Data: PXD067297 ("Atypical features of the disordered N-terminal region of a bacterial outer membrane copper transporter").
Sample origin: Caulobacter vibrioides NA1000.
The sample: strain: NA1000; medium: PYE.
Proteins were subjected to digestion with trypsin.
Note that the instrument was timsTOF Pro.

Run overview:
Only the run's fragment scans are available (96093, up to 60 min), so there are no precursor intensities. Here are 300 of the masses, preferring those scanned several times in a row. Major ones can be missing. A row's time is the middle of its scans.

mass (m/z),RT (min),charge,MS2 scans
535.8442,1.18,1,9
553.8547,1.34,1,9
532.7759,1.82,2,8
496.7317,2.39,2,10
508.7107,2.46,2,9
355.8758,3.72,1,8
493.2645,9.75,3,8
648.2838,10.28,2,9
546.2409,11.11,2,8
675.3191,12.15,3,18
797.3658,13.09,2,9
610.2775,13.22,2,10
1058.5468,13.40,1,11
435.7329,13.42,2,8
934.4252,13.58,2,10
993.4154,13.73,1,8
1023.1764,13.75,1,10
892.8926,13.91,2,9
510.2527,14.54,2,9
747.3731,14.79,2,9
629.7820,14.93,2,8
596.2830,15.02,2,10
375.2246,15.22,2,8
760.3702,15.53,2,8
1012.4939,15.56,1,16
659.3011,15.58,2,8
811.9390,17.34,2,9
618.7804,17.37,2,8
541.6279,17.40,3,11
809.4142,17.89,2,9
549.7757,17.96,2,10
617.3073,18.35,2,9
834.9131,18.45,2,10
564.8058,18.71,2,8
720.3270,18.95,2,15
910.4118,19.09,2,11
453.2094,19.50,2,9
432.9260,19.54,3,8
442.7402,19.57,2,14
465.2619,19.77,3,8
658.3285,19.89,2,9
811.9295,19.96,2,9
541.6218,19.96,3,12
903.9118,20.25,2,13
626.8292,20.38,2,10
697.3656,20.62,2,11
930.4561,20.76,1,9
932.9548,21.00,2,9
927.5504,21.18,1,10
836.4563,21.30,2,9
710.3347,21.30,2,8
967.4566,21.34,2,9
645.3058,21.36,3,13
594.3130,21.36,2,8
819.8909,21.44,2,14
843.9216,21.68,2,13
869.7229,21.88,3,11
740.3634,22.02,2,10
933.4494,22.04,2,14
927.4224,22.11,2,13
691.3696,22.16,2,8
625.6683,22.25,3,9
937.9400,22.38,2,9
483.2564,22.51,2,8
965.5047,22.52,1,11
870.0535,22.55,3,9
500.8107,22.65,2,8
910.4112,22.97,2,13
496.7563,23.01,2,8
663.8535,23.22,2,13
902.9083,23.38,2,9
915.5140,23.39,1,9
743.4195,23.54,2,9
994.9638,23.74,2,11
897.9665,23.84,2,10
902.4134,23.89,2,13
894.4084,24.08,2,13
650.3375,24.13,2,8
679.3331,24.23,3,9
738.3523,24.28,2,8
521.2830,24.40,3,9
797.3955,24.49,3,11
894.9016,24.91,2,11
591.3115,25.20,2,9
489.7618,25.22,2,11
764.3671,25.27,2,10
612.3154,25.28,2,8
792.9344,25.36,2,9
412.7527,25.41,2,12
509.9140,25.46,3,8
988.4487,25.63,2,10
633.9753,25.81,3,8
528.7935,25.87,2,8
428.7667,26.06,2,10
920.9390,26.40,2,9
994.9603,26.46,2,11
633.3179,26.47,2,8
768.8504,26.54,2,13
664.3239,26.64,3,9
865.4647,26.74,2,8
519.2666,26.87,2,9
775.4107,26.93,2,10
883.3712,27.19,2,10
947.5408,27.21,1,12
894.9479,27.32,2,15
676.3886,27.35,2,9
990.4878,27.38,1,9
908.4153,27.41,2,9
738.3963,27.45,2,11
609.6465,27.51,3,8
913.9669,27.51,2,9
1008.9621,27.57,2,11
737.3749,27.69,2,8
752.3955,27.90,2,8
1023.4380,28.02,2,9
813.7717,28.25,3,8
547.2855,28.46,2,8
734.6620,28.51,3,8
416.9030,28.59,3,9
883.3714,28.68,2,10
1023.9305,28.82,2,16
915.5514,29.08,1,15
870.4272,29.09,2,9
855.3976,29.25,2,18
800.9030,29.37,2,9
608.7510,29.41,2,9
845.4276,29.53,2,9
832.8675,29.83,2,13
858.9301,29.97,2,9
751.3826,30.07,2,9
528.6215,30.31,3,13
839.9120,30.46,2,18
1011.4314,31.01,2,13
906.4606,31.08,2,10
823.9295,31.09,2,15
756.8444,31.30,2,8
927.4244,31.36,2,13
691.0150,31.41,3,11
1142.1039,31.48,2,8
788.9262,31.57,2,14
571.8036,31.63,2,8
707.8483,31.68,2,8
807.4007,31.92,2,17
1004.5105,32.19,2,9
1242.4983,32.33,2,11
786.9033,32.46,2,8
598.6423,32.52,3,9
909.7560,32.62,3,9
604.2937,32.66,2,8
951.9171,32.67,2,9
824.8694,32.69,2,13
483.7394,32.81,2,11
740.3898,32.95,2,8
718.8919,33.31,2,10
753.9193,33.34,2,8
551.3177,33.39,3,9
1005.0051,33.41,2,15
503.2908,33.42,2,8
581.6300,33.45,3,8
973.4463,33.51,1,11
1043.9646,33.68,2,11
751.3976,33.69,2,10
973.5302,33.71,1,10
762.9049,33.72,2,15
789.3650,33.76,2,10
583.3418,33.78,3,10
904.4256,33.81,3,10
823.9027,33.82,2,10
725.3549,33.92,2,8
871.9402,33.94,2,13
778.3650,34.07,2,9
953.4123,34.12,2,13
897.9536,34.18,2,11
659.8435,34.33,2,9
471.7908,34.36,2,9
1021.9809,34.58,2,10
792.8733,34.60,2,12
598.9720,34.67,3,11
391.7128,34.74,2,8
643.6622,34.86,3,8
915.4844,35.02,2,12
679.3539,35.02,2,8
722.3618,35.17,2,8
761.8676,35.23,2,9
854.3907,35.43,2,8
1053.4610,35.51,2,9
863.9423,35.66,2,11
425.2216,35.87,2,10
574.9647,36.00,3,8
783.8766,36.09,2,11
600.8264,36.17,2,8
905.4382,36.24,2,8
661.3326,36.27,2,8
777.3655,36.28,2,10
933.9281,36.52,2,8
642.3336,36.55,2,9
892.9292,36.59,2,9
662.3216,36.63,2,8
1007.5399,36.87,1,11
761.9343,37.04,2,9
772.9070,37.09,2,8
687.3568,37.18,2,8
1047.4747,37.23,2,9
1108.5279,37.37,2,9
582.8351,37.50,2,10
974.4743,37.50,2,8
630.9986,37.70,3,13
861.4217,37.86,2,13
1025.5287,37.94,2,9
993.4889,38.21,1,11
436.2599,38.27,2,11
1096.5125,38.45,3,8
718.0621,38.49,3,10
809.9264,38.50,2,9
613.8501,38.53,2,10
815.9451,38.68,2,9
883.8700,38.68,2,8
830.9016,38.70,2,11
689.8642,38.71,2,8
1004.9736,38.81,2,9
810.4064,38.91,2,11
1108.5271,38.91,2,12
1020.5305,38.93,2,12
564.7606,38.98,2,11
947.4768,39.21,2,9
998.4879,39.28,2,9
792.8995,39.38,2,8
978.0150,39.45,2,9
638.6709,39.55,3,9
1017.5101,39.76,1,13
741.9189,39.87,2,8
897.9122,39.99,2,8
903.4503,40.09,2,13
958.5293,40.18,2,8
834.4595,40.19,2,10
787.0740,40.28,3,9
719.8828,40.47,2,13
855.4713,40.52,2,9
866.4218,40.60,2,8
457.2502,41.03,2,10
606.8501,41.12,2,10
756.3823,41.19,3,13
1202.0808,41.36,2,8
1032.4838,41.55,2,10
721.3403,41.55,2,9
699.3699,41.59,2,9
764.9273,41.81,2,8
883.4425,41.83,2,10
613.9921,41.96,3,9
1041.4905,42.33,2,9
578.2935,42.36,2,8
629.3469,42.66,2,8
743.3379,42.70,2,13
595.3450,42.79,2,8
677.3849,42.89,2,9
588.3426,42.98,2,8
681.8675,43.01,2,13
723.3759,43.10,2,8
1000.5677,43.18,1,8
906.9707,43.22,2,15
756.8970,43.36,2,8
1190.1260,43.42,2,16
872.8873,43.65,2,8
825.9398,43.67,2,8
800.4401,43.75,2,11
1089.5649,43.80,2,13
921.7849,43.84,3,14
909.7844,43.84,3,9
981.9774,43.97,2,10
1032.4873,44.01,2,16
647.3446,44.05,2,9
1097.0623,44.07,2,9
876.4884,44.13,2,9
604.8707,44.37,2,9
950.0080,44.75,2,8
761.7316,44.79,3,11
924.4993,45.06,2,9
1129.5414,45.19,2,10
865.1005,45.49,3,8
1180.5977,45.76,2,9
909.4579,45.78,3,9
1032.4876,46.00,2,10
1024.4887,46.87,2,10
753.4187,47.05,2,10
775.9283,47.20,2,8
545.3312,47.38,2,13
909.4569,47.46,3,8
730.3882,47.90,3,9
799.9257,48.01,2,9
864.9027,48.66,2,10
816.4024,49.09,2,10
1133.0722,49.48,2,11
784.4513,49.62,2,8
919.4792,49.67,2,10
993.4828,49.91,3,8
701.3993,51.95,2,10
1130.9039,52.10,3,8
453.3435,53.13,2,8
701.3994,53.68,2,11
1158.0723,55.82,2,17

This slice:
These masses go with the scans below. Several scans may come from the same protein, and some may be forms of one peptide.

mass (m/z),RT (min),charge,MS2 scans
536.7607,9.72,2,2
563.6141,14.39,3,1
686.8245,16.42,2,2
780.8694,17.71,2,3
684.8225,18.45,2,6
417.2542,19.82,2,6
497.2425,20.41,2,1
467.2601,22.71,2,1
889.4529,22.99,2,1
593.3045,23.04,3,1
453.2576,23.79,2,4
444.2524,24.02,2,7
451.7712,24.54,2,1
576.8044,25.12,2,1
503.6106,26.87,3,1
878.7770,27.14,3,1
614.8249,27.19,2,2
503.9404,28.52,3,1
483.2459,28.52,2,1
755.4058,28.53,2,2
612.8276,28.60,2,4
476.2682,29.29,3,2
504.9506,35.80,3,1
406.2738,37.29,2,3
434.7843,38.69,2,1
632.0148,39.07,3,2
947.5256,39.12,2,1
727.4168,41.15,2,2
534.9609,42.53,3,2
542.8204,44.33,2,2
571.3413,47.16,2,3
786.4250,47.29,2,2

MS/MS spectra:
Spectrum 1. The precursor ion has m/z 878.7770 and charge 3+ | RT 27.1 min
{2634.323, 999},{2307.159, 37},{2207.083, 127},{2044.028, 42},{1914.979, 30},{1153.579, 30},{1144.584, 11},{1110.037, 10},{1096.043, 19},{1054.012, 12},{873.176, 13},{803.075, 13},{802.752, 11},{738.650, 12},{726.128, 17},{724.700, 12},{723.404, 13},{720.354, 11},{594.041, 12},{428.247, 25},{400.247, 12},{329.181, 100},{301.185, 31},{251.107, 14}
Peak identities:
| m/z | ion |
|---|---|
| 1914.979 | y18 |
| 2044.028 | y19 |
| 2207.083 | y20 |
| 1153.579 | y21++ |
| 329.181 | b4 |
| 428.247 | b5 |
| 720.354 | b7 |
| 1144.584 | y21-H2O++ |
| 301.185 | a4 |
| 2634.323 | prec |
Putative peptide: TGAVVYEGAIDDKPTNKVEDIQGSK
Certainty: tentative, 60%

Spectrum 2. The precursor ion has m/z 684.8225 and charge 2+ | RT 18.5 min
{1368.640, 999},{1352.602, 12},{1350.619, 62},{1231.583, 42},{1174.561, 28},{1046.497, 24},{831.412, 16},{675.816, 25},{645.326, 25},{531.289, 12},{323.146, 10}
Peak identities:
| m/z | ion |
|---|---|
| 531.289 | y4 |
| 645.326 | y5 |
| 831.412 | y6 |
| 1046.497 | y8 |
| 1174.561 | y9 |
| 1231.583 | y10 |
| 323.146 | b3 |
| 675.816 | prec-H2O++ |
| 1368.640 | prec |
Putative peptide: HGQSQWNLENR
Certainty: fairly confident, 90%

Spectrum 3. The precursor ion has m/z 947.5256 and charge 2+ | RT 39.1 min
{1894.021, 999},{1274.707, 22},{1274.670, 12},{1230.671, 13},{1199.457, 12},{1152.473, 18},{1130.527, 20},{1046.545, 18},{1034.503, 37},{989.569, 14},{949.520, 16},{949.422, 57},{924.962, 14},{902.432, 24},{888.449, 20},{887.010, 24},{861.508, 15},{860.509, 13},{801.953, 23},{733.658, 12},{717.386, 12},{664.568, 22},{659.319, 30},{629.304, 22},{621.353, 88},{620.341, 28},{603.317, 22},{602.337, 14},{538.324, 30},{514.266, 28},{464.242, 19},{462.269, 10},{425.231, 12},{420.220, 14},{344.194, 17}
Peak identities:
| m/z | ion |
|---|---|
| 860.509 | y8 |
| 989.569 | y9 |
| 1274.707 | y12 |
| 801.953 | y16++ |
| 420.220 | b4 |
| 620.341 | b6 |
| 717.386 | b7 |
| 1034.503 | b10 |
| 602.337 | b6-H2O |
| 603.317 | b6-NH3 |
| 888.449 | b9-NH3 |
| 1894.021 | prec |
Putative peptide: YKGASLPSTESLATTLVR
Certainty: fairly confident, 90%

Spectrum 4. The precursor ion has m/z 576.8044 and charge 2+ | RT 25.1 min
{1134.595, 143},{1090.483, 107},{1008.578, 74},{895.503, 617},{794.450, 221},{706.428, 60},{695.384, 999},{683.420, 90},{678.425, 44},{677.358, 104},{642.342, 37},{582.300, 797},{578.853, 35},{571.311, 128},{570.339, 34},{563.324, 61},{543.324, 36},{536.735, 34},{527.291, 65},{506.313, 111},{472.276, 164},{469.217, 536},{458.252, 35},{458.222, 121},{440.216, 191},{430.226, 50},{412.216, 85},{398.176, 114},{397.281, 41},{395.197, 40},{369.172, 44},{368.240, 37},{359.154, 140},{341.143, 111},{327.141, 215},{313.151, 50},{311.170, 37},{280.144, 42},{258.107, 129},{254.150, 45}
Peak identities:
| m/z | ion |
|---|---|
| 327.141 | y3 |
| 398.176 | y4 |
| 469.217 | y5 |
| 582.300 | y6 |
| 695.384 | y7 |
| 794.450 | y8 |
| 895.503 | y9 |
| 258.107 | b3 |
| 359.154 | b4 |
| 458.222 | b5 |
| 571.311 | b6 |
| 341.143 | b4-H2O |
| 440.216 | b5-H2O |
| 397.281 | int(VLIA) |
Putative peptide: AGETVLIAAHGN
Certainty: confident, 99%

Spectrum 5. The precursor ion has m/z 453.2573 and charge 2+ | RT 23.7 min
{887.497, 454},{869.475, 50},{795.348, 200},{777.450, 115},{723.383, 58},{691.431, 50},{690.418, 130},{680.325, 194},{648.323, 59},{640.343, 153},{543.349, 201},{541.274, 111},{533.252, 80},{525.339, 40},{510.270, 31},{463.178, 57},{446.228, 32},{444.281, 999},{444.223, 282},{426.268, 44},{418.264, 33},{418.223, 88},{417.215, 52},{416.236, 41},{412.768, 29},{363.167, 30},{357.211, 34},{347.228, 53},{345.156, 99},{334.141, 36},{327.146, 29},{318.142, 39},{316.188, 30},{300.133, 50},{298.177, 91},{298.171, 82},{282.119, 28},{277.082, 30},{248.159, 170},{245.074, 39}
Peak identities:
| m/z | ion |
|---|---|
| 248.159 | y2 |
| 347.228 | y3 |
| 444.281 | y4 |
| 543.349 | y5 |
| 690.418 | y6 |
| 777.450 | y7 |
| 363.167 | b3 |
| 426.268 | y4-H2O |
| 525.339 | y5-H2O |
| 345.156 | b3-H2O |
| 444.223 | b4-H2O |
| 541.274 | b5-H2O |
| 640.343 | b6-H2O |
| 298.177 | int(PVT) |
Putative peptide: QSFVPVTK
Certainty: confident, 99%

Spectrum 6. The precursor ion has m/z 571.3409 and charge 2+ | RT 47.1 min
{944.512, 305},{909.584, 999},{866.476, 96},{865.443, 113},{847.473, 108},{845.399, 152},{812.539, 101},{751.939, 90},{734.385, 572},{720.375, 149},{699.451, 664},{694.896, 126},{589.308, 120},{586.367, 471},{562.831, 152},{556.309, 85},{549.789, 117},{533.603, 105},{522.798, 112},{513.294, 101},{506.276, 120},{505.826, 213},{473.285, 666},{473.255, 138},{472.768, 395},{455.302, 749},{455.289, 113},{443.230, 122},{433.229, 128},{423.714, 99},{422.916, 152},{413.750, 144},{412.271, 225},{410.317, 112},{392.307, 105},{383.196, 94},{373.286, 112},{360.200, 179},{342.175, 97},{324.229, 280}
Peak identities:
| m/z | ion |
|---|---|
| 360.200 | y4 |
| 473.285 | y5 |
| 586.367 | y6 |
| 699.451 | y7 |
| 812.539 | y8 |
| 909.584 | y9 |
| 455.302 | y9++ |
| 505.826 | y10++ |
| 443.230 | b4 |
| 556.309 | b5 |
| 562.831 | prec-NH3++ |
| 324.229 | int(PIL) |
Putative peptide: MTPILLLGAGR
Certainty: confident, 99%

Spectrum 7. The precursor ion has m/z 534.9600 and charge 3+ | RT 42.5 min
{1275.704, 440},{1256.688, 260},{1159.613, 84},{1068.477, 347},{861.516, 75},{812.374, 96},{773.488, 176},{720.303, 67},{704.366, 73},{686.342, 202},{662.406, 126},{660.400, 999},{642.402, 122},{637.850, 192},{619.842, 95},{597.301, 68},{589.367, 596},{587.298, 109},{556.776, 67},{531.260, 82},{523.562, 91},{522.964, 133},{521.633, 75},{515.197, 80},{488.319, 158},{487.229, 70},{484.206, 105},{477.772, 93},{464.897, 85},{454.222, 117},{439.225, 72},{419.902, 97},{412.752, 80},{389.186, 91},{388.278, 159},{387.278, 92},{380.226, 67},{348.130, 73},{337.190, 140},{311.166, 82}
Peak identities:
| m/z | ion |
|---|---|
| 488.319 | y4 |
| 589.367 | y5 |
| 660.400 | y6 |
| 773.488 | y7 |
| 637.850 | y12++ |
| 1256.688 | y12-H2O |
| 812.374 | b9-H2O |
Putative peptide: GASLPSTESLATTLVR
Certainty: fairly confident, 90%

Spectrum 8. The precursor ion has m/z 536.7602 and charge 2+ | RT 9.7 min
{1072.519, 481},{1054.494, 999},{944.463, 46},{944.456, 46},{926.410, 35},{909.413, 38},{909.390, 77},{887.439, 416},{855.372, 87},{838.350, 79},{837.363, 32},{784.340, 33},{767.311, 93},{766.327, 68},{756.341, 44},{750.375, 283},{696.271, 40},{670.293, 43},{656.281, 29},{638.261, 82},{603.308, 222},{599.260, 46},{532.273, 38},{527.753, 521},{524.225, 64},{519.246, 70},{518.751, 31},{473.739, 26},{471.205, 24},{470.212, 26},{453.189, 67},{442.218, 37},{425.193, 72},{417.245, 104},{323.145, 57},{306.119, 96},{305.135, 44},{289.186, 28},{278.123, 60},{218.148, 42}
Peak identities:
| m/z | ion |
|---|---|
| 218.148 | y2 |
| 289.186 | y3 |
| 417.245 | y5 |
| 532.273 | y6 |
| 603.308 | y7 |
| 750.375 | y8 |
| 887.439 | y9 |
| 944.456 | y10 |
| 323.145 | b3 |
| 470.212 | b4 |
| 656.281 | b6 |
| 784.340 | b8 |
| 855.372 | b9 |
| 926.410 | b10 |
| 305.135 | b3-H2O |
| 306.119 | b3-NH3 |
| 453.189 | b4-NH3 |
| 524.225 | b5-NH3 |
| 638.261 | b6-H2O |
| 696.271 | b7-NH3 |
| 766.327 | b8-H2O |
| 767.311 | b8-NH3 |
| 837.363 | b9-H2O |
| 838.350 | b9-NH3 |
| 909.390 | b10-NH3 |
| 442.218 | a4 |
| 756.341 | a8 |
| 527.753 | prec-H2O++ |
| 1072.519 | prec |
Putative peptide: QGHFADGAAAK
Certainty: confident, 99%

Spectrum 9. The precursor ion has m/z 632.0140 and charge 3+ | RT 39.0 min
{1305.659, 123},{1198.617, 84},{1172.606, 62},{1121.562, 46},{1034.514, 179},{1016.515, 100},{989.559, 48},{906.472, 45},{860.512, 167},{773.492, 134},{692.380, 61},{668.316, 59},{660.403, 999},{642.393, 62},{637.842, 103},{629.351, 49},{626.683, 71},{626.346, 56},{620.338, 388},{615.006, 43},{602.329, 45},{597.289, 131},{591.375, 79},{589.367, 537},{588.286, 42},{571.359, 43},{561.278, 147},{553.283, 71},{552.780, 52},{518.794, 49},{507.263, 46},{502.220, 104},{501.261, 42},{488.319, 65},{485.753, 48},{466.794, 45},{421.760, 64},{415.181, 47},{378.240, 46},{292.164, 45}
Same neutral mass as scan 3, at another charge and at about the same time. The peaks in common include that scan's b6, b10, y8 and y9.
Peak identities:
| m/z | ion |
|---|---|
| 488.319 | y4 |
| 589.367 | y5 |
| 660.403 | y6 |
| 773.492 | y7 |
| 860.512 | y8 |
| 989.559 | y9 |
| 637.842 | y12++ |
| 292.164 | b2 |
| 507.263 | b5 |
| 620.338 | b6 |
| 1034.514 | b10 |
| 1121.562 | b11 |
| 561.278 | b11++ |
| 1305.659 | b13 |
| 571.359 | y5-H2O |
| 642.393 | y6-H2O |
| 378.240 | y7-H2O++ |
| 421.760 | y8-H2O++ |
| 602.329 | b6-H2O |
| 1016.515 | b10-H2O |
| 626.346 | prec-NH3+++ |
| 415.181 | int(PSTE) |
| 626.683 | prec-NH3+++ M+1 |
Putative peptide: YKGASLPSTESLATTLVR
Certainty: confident, 99%

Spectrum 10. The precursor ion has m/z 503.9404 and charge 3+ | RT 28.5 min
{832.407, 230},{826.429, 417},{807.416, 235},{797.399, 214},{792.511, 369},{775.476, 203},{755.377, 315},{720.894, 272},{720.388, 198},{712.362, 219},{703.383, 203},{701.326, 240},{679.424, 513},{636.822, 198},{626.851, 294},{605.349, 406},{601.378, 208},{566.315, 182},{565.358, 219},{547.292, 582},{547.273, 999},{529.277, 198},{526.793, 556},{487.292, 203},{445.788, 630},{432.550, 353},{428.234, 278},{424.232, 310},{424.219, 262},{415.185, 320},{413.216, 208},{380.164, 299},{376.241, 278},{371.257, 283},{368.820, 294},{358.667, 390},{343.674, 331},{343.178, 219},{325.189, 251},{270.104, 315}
Peak identities:
| m/z | ion |
|---|---|
| 755.377 | y7 |
| 526.793 | y10++ |
| 626.851 | y12++ |
| 529.277 | y5-H2O |
Putative peptide: AGETVLIAAHGN(+0.98)SLR
Certainty: leaning, 75%

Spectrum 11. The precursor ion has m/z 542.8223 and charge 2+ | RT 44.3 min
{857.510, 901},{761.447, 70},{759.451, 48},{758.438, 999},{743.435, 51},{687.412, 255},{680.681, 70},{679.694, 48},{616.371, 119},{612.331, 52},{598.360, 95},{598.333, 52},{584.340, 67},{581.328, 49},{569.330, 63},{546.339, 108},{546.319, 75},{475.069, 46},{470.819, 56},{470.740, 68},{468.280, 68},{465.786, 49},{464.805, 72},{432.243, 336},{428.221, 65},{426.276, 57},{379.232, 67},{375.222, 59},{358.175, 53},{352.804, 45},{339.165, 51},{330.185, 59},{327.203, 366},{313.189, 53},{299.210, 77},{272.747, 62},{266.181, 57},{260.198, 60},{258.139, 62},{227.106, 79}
Peak identities:
| m/z | ion |
|---|---|
| 260.198 | y2 |
| 375.222 | y3 |
| 432.243 | y4 |
| 616.371 | y6 |
| 687.412 | y7 |
| 758.438 | y8 |
| 857.510 | y9 |
| 327.203 | b3 |
| 598.360 | y6-H2O |
| 299.210 | a3 |
| 313.189 | int(VAAA) |
Putative peptide: NLVAAALGDLK
Certainty: confident, 99%

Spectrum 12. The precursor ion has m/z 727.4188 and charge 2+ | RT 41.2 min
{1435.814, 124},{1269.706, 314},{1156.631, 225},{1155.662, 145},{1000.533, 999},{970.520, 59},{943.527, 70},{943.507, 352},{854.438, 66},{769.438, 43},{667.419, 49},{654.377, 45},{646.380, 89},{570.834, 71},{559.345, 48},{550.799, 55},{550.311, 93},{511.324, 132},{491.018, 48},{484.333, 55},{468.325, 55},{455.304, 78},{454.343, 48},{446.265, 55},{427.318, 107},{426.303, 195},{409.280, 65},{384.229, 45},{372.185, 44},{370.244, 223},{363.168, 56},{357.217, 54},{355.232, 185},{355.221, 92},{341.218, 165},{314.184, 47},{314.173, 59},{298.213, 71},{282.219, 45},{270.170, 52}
Peak identities:
| m/z | ion |
|---|---|
| 446.265 | y4 |
| 559.345 | y5 |
| 646.380 | y6 |
| 943.507 | y9 |
| 1000.533 | y10 |
| 550.311 | y11++ |
| 1156.631 | y12 |
| 1269.706 | y13 |
| 298.213 | b3 |
| 355.232 | b4 |
| 511.324 | b6 |
| 357.217 | y3-H2O |
| 314.173 | int(LAE) |
Putative peptide: AILGVGPEASLAEVK
Certainty: confident, 99%

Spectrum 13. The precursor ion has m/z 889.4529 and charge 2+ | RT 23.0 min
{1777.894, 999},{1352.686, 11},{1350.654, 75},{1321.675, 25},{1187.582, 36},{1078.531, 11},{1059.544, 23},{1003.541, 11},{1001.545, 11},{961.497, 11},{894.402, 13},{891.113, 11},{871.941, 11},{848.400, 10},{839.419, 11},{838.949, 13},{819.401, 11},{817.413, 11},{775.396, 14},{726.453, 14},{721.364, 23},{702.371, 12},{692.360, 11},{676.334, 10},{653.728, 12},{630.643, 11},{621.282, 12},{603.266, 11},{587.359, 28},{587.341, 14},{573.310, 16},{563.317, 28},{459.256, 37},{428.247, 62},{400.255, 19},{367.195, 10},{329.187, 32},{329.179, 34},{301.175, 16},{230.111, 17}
Peak identities:
| m/z | ion |
|---|---|
| 459.256 | y4 |
| 587.359 | y5 |
| 702.371 | y6 |
| 817.413 | y7 |
| 1001.545 | y9 |
| 1187.582 | y11 |
| 1350.654 | y12 |
| 230.111 | b3 |
| 329.179 | b4 |
| 428.247 | b5 |
| 848.400 | b9 |
| 961.497 | b10 |
| 573.310 | b6-H2O |
| 400.255 | a5 |
| 1777.894 | prec |
Putative peptide: TGAVVYEGAIDDKPTNK
Certainty: confident, 99%

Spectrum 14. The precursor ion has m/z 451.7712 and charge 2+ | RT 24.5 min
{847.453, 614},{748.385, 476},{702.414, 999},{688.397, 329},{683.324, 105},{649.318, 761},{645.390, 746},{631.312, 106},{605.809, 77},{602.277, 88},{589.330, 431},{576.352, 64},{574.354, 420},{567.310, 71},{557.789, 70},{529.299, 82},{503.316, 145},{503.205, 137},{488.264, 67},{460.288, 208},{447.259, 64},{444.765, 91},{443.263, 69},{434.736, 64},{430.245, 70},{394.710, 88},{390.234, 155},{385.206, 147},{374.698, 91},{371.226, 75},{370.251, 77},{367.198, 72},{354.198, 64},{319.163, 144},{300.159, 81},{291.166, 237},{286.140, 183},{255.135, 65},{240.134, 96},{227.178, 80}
Peak identities:
| m/z | ion |
|---|---|
| 291.166 | y3 |
| 390.234 | y4 |
| 503.316 | y5 |
| 574.354 | y6 |
| 645.390 | y7 |
| 702.414 | y8 |
| 240.134 | b3-H2O |
| 371.226 | int(AIVS) |
Putative peptide: SLGAAIVSGK
Certainty: confident, 99%

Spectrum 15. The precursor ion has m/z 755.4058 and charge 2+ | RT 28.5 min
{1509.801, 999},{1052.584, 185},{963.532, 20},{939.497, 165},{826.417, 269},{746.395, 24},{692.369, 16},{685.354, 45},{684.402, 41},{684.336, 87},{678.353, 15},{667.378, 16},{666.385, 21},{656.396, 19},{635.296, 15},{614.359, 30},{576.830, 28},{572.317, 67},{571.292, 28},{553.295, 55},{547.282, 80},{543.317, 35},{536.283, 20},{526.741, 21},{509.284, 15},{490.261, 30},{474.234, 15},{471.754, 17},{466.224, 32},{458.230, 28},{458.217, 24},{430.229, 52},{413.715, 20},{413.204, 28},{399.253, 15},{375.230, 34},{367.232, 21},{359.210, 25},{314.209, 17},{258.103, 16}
Compared with scan 4, the neutral mass is about 357.20 Da heavier. Recurring here: scan 4's b5. Moved by the same mass: scan 4's y3 to 684.336 (y6 here), y5 to 826.417 (y8 here), y6 to 939.497 (y9 here), y7 to 1052.584 (y10 here).
Peak identities:
| m/z | ion |
|---|---|
| 375.230 | y3 |
| 490.261 | y4 |
| 547.282 | y5 |
| 684.336 | y6 |
| 826.417 | y8 |
| 413.715 | y8++ |
| 939.497 | y9 |
| 1052.584 | y10 |
| 458.230 | b5 |
| 684.402 | b7 |
| 963.532 | b10 |
| 553.295 | b6-H2O |
| 666.385 | b7-H2O |
| 430.229 | a5 |
| 656.396 | a7 |
| 746.395 | prec-H2O++ |
| 1509.801 | prec |
| 314.209 | int(TVL) |
Putative peptide: AGETVLIAAHGN(+0.98)SLR
Certainty: confident, 98%

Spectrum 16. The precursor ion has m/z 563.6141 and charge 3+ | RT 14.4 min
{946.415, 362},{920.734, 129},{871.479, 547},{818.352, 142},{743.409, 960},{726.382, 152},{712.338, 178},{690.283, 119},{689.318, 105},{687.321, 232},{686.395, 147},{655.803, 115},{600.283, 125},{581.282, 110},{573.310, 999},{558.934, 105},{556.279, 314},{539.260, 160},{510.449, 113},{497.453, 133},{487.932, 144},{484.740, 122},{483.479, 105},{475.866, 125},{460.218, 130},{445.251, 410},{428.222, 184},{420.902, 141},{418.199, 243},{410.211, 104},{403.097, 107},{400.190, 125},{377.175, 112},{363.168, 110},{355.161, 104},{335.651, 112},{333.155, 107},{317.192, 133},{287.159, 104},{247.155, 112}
Peak identities:
| m/z | ion |
|---|---|
| 317.192 | y3 |
| 445.251 | y4 |
| 573.310 | y5 |
| 287.159 | y5++ |
| 686.395 | y6 |
| 743.409 | y7 |
| 871.479 | y8 |
| 712.338 | y13++ |
| 687.321 | b6 |
| 818.352 | b7 |
| 946.415 | b8 |
| 428.222 | y4-NH3 |
| 556.279 | y5-NH3 |
| 726.382 | y7-NH3 |
| 335.651 | b6-NH3++ |
Putative peptide: KHYSGNMQGLQQAAR
Certainty: confident, 99%

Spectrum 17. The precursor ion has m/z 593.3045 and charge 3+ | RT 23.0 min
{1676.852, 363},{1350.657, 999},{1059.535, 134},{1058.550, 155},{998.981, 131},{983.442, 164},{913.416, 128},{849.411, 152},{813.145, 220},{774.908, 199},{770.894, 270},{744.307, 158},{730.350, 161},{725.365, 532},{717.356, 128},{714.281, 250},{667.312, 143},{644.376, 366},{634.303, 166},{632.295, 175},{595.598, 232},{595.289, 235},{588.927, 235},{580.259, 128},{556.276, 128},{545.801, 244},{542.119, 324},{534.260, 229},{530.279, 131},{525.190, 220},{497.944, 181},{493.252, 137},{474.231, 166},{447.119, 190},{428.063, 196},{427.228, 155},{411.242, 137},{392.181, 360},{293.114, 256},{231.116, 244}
Peak identities:
| m/z | ion |
|---|---|
| 1058.550 | y10 |
| 1350.657 | y12 |
| 725.365 | y13++ |
| 774.908 | y14++ |
| 1676.852 | y16 |
| 667.312 | y12-NH3++ |
| 392.181 | int(VYE) |
Putative peptide: TGAVVYEGAIDDKPTNK
Certainty: fairly confident, 90%

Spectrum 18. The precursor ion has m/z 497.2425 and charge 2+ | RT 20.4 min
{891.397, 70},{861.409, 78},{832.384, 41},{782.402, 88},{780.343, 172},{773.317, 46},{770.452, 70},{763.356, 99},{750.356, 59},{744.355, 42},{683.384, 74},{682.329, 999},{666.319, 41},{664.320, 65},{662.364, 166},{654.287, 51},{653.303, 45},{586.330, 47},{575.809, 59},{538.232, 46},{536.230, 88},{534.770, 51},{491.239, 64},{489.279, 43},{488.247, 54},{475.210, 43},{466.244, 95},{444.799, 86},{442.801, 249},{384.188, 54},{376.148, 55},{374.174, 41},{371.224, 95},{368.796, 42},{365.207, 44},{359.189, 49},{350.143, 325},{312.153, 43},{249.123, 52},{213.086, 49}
Peak identities:
| m/z | ion |
|---|---|
| 682.329 | y5 |
| 213.086 | b2 |
| 312.153 | b3 |
| 664.320 | y5-H2O |
| 861.409 | y7-NH3 |
| 488.247 | prec-H2O++ |
| 350.143 | int(PDH) |
Putative peptide: DPVPDHWK
Certainty: leaning, 75%

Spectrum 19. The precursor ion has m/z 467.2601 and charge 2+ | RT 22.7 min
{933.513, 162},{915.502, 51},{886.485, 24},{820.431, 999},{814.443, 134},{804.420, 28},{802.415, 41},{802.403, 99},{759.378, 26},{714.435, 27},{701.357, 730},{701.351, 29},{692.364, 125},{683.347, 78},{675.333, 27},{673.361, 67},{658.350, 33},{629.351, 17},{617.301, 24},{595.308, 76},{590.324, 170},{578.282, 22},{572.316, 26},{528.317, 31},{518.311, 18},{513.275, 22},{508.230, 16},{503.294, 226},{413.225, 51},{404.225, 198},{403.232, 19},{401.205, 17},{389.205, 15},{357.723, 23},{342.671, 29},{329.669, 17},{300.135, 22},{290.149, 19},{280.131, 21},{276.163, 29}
Peak identities:
| m/z | ion |
|---|---|
| 276.163 | y2 |
| 404.225 | y3 |
| 503.294 | y4 |
| 590.324 | y5 |
| 673.361 | y6 |
| 820.431 | y7 |
| 658.350 | b6 |
| 572.316 | y5-H2O |
| 802.415 | y7-H2O |
| 413.225 | b4-H2O |
| 933.513 | prec |
Putative peptide: LFT(-18.01)SVQTR
Certainty: fairly confident, 85%

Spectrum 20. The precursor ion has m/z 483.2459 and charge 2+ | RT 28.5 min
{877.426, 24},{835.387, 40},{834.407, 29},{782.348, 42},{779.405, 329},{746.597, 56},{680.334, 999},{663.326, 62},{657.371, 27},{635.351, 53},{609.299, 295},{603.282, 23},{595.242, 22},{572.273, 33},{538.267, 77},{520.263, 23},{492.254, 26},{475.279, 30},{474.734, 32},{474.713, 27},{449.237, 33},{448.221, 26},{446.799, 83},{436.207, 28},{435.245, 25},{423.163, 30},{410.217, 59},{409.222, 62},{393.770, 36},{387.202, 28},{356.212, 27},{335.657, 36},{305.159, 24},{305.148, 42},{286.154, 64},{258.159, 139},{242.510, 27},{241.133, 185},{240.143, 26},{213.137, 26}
Peak identities:
| m/z | ion |
|---|---|
| 409.222 | y3 |
| 538.267 | y4 |
| 609.299 | y5 |
| 305.148 | y5++ |
| 680.334 | y6 |
| 779.405 | y7 |
| 286.154 | b2 |
| 305.159 | y2-NH3 |
| 410.217 | b4-H2O |
| 258.159 | a2 |
| 474.734 | prec-NH3++ |
Putative peptide: WVAAESFR
Certainty: confident, 99%

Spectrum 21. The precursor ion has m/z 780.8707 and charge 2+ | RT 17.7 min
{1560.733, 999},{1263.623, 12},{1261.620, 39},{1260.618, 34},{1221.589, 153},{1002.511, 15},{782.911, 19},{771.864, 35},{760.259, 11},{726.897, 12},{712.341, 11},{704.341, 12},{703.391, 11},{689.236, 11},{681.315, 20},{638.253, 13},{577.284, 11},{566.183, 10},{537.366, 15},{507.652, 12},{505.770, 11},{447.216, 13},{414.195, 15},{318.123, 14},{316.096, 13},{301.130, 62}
Peak identities:
| m/z | ion |
|---|---|
| 1002.511 | y9 |
| 1260.618 | y12 |
| 712.341 | y13++ |
| 301.130 | b2 |
| 771.864 | prec-H2O++ |
| 1560.733 | prec |
| 1261.620 | y12 M+1 |
Putative peptide: HYSGNMQGLQQAAR
Certainty: tentative, 60%

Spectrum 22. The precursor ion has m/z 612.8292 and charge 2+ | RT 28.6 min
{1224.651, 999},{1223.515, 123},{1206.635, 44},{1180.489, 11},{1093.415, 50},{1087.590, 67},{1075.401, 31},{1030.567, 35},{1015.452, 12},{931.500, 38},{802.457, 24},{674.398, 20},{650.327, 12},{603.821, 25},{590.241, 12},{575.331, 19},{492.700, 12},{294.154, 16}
Peak identities:
| m/z | ion |
|---|---|
| 575.331 | y4 |
| 674.398 | y5 |
| 802.457 | y6 |
| 931.500 | y7 |
| 1030.567 | y8 |
| 1087.590 | y9 |
| 294.154 | b3 |
| 650.327 | b6 |
| 603.821 | prec-H2O++ |
| 1224.651 | prec |
Putative peptide: HGVEQVTIWR
Certainty: confident, 99%

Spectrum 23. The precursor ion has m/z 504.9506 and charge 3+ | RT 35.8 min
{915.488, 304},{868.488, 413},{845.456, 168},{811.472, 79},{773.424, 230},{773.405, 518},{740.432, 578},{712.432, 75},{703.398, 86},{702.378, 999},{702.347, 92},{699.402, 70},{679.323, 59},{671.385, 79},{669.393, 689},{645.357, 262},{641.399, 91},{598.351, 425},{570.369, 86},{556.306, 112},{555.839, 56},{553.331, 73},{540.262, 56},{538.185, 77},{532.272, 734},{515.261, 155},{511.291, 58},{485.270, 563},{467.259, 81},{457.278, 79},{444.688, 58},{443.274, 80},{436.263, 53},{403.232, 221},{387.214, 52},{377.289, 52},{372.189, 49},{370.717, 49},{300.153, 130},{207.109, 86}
Peak identities:
| m/z | ion |
|---|---|
| 403.232 | y3 |
| 532.272 | y4 |
| 645.357 | y5 |
| 702.378 | y6 |
| 773.424 | y7 |
| 387.214 | y7++ |
| 915.488 | y9 |
| 372.189 | b4 |
| 485.270 | b5 |
| 598.351 | b6 |
| 669.393 | b7 |
| 740.432 | b8 |
| 370.717 | b8++ |
| 811.472 | b9 |
| 868.488 | b10 |
| 467.259 | b5-H2O |
| 457.278 | a5 |
| 641.399 | a7 |
| 712.432 | a8 |
| 300.153 | int(GEL) |
Putative peptide: KGGELIAAAGIEIDR
Certainty: confident, 99%

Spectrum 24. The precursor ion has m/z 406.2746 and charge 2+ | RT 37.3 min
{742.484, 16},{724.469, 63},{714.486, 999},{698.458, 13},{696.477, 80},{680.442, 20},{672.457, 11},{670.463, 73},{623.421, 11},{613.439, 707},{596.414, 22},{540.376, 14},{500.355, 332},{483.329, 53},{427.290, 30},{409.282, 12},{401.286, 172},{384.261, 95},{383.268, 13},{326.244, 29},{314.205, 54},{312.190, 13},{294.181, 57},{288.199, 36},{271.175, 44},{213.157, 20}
Peak identities:
| m/z | ion |
|---|---|
| 288.199 | y2 |
| 401.286 | y3 |
| 500.355 | y4 |
| 613.439 | y5 |
| 714.486 | y6 |
| 312.190 | b3 |
| 271.175 | y2-NH3 |
| 384.261 | y3-NH3 |
| 483.329 | y4-NH3 |
| 596.414 | y5-NH3 |
| 696.477 | y6-H2O |
| 294.181 | b3-H2O |
| 314.205 | int(TLV) |
| 326.244 | int(LVL) |
| 427.290 | int(TLVL) |
Putative peptide: PTLVLLR
Certainty: confident, 99%

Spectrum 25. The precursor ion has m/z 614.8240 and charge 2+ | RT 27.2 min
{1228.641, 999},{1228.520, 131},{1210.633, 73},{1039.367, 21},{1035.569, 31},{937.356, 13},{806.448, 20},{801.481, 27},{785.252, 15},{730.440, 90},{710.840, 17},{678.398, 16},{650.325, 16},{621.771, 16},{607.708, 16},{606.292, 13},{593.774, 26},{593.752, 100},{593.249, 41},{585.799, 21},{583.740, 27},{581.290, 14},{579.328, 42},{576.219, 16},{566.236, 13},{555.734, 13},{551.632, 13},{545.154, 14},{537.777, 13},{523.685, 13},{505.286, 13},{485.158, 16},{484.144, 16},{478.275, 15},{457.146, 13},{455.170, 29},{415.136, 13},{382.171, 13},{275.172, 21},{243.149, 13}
Peak identities:
| m/z | ion |
|---|---|
| 478.275 | y3 |
| 579.328 | y4 |
| 678.398 | y5 |
| 806.448 | y6 |
| 650.325 | b6 |
| 537.777 | y9-NH3++ |
| 1228.641 | prec |
Putative peptide: HGVEQVTIW(+3.99)R
Certainty: tentative, 40%

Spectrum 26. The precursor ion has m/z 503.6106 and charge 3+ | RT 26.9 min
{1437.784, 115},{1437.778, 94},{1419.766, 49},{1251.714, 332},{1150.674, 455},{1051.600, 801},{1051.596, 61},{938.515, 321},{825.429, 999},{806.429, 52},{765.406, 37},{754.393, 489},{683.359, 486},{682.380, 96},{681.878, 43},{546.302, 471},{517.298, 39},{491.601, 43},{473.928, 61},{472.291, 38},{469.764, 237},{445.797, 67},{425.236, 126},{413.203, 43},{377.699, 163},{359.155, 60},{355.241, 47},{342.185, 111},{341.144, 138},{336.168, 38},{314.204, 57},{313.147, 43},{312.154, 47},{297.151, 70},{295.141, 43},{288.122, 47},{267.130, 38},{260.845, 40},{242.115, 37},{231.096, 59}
Against scan 15, this peptide measures about 0.99 Da lighter. Moved by the same mass: that scan's y5 to 546.302, y6 to 683.359, y8 to 825.429, y9 to 938.515, y10 to 1051.600.
Peak identities:
| m/z | ion |
|---|---|
| 546.302 | y5 |
| 683.359 | y6 |
| 342.185 | y6++ |
| 754.393 | y7 |
| 377.699 | y7++ |
| 825.429 | y8 |
| 938.515 | y9 |
| 469.764 | y9++ |
| 1051.600 | y10 |
| 1150.674 | y11 |
| 1251.714 | y12 |
| 1437.778 | y14 |
| 359.155 | b4 |
| 517.298 | y10-H2O++ |
| 681.878 | y13-H2O++ |
| 682.380 | y13-NH3++ |
| 1419.766 | y14-H2O |
| 341.144 | b4-H2O |
| 231.096 | int(ET) |
Putative peptide: AGETVLIAAHGNSLR
Certainty: confident, 99%

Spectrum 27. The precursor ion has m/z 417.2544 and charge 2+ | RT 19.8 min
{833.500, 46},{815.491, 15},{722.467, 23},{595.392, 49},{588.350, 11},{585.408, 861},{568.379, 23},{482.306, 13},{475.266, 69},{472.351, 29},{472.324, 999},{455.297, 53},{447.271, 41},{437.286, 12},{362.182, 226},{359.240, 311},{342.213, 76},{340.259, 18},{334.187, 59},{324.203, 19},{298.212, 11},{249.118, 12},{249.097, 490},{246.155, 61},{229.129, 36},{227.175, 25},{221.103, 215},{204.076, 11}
Peak identities:
| m/z | ion |
|---|---|
| 833.500 | prec |
Putative peptide: ALMSKRK
Certainty: tentative, 40%

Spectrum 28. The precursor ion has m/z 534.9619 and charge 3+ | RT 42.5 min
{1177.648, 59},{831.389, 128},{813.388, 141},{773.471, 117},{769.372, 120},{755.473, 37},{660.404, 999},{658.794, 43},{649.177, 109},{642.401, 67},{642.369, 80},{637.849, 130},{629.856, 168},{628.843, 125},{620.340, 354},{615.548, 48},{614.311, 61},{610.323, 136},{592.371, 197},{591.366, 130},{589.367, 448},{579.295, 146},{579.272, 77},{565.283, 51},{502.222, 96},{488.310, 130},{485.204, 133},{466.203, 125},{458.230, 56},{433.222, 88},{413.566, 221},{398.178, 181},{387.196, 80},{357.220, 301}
The same precursor as scan 7 and at about the same time. The peaks in common include that scan's y5, y6 and y12++.
Peak identities:
| m/z | ion |
|---|---|
| 589.367 | y5 |
| 660.404 | y6 |
| 1177.648 | y11 |
| 637.849 | y12++ |
| 614.311 | b7 |
| 642.401 | y6-H2O |
| 755.473 | y7-H2O |
| 628.843 | y12-H2O++ |
Putative peptide: GASLPSTESLATTLVR
Certainty: fairly confident, 90%

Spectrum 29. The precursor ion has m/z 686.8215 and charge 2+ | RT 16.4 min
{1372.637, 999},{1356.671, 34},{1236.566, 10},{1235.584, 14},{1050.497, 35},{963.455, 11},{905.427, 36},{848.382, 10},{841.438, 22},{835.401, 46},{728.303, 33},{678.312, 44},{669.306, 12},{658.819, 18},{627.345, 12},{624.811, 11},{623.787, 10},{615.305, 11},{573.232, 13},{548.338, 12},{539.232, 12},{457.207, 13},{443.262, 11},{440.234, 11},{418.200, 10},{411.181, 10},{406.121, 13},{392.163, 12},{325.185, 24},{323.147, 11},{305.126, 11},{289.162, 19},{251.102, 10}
Compared with scan 2, this peptide measures about 4.00 Da heavier. The peaks in common include scan 2's b3. Shifted by that mass: that scan's y6 to 835.401, y8 to 1050.497, y10 to 1235.584.
Peak identities:
| m/z | ion |
|---|---|
| 289.162 | y2 |
| 418.200 | y3 |
| 835.401 | y6 |
| 963.455 | y7 |
| 1050.497 | y8 |
| 1235.584 | y10 |
| 323.147 | b3 |
| 728.303 | b6 |
| 392.163 | b4-H2O |
| 678.312 | prec-NH3++ |
| 1372.637 | prec |
Putative peptide: HGQSQW(+3.99)NLENR
Certainty: fairly confident, 90%

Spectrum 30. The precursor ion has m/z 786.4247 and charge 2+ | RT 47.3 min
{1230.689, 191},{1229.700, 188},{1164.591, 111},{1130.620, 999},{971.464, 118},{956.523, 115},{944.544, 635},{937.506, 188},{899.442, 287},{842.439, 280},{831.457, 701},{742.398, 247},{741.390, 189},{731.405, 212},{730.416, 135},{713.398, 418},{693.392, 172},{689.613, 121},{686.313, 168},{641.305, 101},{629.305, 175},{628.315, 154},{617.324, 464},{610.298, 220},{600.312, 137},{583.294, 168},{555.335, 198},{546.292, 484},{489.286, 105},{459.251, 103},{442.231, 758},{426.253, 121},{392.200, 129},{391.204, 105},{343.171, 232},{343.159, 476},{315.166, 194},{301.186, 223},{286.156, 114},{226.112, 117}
Peak identities:
| m/z | ion |
|---|---|
| 301.186 | y3 |
| 459.251 | y5 |
| 546.292 | y6 |
| 617.324 | y7 |
| 730.416 | y8 |
| 831.457 | y9 |
| 944.544 | y10 |
| 1130.620 | y11 |
| 1229.700 | y12 |
| 693.392 | y14++ |
| 343.159 | b4 |
| 442.231 | b5 |
| 628.315 | b6 |
| 741.390 | b7 |
| 842.439 | b8 |
| 742.398 | y15-NH3++ |
| 610.298 | b6-H2O |
| 937.506 | b9-H2O |
| 315.166 | a4 |
| 600.312 | a6 |
| 713.398 | a7 |
| 286.156 | int(VW) |
Putative peptide: ADGVVWLTIASSAPGK
Certainty: confident, 99%

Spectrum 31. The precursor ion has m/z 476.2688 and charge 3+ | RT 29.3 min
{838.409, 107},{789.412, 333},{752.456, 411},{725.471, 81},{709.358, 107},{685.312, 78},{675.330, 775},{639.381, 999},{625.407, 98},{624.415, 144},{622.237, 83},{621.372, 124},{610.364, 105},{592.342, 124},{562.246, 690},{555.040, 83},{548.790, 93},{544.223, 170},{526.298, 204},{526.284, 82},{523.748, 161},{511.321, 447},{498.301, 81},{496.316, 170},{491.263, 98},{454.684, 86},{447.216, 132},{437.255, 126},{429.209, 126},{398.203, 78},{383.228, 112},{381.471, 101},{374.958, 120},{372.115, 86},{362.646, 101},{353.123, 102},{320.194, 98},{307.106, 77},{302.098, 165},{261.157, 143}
Peak identities:
| m/z | ion |
|---|---|
| 261.157 | y2 |
| 447.216 | y4 |
| 562.246 | y5 |
| 675.330 | y6 |
| 526.298 | b6 |
| 639.381 | b7 |
| 320.194 | b7++ |
| 429.209 | y4-H2O |
| 437.255 | b5-H2O |
| 621.372 | b7-H2O |
| 498.301 | a6 |
| 302.098 | int(DAD) |
| 383.228 | int(PTAL) |
| 496.316 | int(PTALL) |
Putative peptide: GAKPTALLLDADNK
Certainty: fairly confident, 90%

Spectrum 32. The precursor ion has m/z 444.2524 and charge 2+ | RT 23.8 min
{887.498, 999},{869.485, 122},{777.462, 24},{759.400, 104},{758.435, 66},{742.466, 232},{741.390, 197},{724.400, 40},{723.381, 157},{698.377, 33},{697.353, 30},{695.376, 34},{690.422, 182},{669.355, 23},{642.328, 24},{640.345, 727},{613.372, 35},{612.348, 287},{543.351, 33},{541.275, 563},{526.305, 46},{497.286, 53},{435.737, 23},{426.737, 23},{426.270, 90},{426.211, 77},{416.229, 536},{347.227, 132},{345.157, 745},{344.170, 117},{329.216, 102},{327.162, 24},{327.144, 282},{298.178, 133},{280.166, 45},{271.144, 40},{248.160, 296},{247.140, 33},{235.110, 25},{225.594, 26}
Against scan 5, the neutral mass is about 18.01 Da lighter. The peaks in common include that scan's y2, y3, y5 and y6. Shifted by that mass: that scan's b3 to 345.157.
Peak identities:
| m/z | ion |
|---|---|
| 248.160 | y2 |
| 347.227 | y3 |
| 543.351 | y5 |
| 690.422 | y6 |
| 345.157 | b3 |
| 541.275 | b5 |
| 640.345 | b6 |
| 741.390 | b7 |
| 329.216 | y3-H2O |
| 426.270 | y4-H2O |
| 327.144 | b3-H2O |
| 426.211 | b4-H2O |
| 723.381 | b7-H2O |
| 612.348 | a6 |
| 435.737 | prec-NH3++ |
| 887.498 | prec |
| 280.166 | int(PVT-H2O) |
| 298.178 | int(PVT) |
Putative peptide: QS(-18.01)FVPVTK
Certainty: leaning, 80%

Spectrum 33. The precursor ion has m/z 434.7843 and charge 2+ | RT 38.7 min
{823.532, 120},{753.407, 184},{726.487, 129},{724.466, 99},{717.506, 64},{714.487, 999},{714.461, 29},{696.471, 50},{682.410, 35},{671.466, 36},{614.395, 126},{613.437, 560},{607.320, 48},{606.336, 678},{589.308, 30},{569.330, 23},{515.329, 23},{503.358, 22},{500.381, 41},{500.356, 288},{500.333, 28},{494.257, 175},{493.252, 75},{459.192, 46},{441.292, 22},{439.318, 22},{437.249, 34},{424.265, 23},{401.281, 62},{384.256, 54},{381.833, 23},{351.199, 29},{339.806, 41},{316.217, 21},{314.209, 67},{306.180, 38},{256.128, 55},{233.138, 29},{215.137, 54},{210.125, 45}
Relative to scan 24, this peptide measures about 57.02 Da heavier. Recurring here: that scan's y3, y4, y5 and y6.
Peak identities:
| m/z | ion |
|---|---|
| 401.281 | y3 |
| 500.356 | y4 |
| 613.437 | y5 |
| 714.487 | y6 |
| 256.128 | b2 |
| 384.256 | y3-NH3 |
| 696.471 | y6-H2O |
| 351.199 | b3-H2O |
| 215.137 | int(TL) |
| 314.209 | int(TLV) |
Putative peptide: (+57.02)-PTLVLLR
Certainty: leaning, 75%

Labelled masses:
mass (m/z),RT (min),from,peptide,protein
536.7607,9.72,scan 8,QGHFADGAAAK,Thiol-disulfide isomerase and thioredoxin (A0A0H3C425)
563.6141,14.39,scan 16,KHYSGNMQGLQQAAR,Thiol-disulfide isomerase and thioredoxin (A0A0H3C425)
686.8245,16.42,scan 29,HGQSQW(+3.99)NLENR,gpmA
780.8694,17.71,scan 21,HYSGNMQGLQQAAR (uncertain),"Thiol-disulfide isomerase and thioredoxin (A0A0H3C425), if the peptide is right"
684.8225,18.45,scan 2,HGQSQWNLENR,gpmA
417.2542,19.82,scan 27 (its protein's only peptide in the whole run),ALMSKRK (only a guess),"Haem-binding uptake Tiki superfamily ChaN domain-containing protein (A0A290MLL5), if the peptide is right (rests on one peptide)"
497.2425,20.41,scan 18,DPVPDHWK (uncertain),"GntR-family transcriptional regulator (A0A0H3C875), if the peptide is right"
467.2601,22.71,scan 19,LFT(-18.01)SVQTR,gpmA
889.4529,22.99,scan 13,TGAVVYEGAIDDKPTNK,Thiol-disulfide isomerase and thioredoxin (A0A0H3C425)
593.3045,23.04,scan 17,TGAVVYEGAIDDKPTNK,Thiol-disulfide isomerase and thioredoxin (A0A0H3C425)
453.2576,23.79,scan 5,QSFVPVTK,gpmA
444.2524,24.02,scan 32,QS(-18.01)FVPVTK (uncertain),"gpmA, if the peptide is right"
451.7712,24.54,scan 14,SLGAAIVSGK,GntR-family transcriptional regulator (A0A0H3C875)
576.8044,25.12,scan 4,AGETVLIAAHGN,gpmA
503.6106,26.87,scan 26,AGETVLIAAHGNSLR,gpmA
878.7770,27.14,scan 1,TGAVVYEGAIDDKPTNKVEDIQGSK (uncertain),"Thiol-disulfide isomerase and thioredoxin (A0A0H3C425), if the peptide is right"
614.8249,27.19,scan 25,HGVEQVTIW(+3.99)R (only a guess),"gpmA, if the peptide is right"
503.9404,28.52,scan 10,AGETVLIAAHGN(+0.98)SLR (uncertain),"gpmA, if the peptide is right"
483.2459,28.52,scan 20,WVAAESFR,"Delta 3,5-delta2,4-dienoyl-CoA isomerase (A0A0H3C541)"
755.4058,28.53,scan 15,AGETVLIAAHGN(+0.98)SLR,gpmA
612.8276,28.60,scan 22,HGVEQVTIWR,gpmA
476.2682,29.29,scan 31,GAKPTALLLDADNK,Thiol-disulfide isomerase and thioredoxin (A0A0H3C425)
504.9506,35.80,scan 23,KGGELIAAAGIEIDR,gpmA
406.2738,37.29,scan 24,PTLVLLR,gpmA
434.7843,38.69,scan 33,(+57.02)-PTLVLLR (uncertain),"gpmA, if the peptide is right"
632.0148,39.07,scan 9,YKGASLPSTESLATTLVR,gpmA
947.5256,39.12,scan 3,YKGASLPSTESLATTLVR,gpmA
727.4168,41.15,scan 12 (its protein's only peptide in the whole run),AILGVGPEASLAEVK,DnaJ domain protein (A0A0H3C9X5) (rests on one peptide)
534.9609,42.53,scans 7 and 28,GASLPSTESLATTLVR,gpmA
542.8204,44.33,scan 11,NLVAAALGDLK,Thiol-disulfide isomerase and thioredoxin (A0A0H3C425)
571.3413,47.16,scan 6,MTPILLLGAGR,proC
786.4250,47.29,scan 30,ADGVVWLTIASSAPGK,Thiol-disulfide isomerase and thioredoxin (A0A0H3C425)

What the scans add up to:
- Scans 2, 3, 4, 5, 7, 9, 15, 19, 22, 23, 24, 26, 28 and 29: 10 peptides of 2,3-bisphosphoglycerate-dependent phosphoglycerate mutase (gpmA, B8GYN6). These scans cover residues 2-19, 38-60, 74-81, 105-114, 138-155 and 170-184 of its 237 residues. Scans 10, 25, 32 and 33 may belong here too.
- Scans 8, 11, 13, 16, 17, 30 and 31: 6 peptides of Thiol-disulfide isomerase and thioredoxin (CCNA_00220, A0A0H3C425). These scans cover residues 64-105, 112-125, 144-160 and 169-179 of its 201 residues. Scans 1 and 21 may belong here too.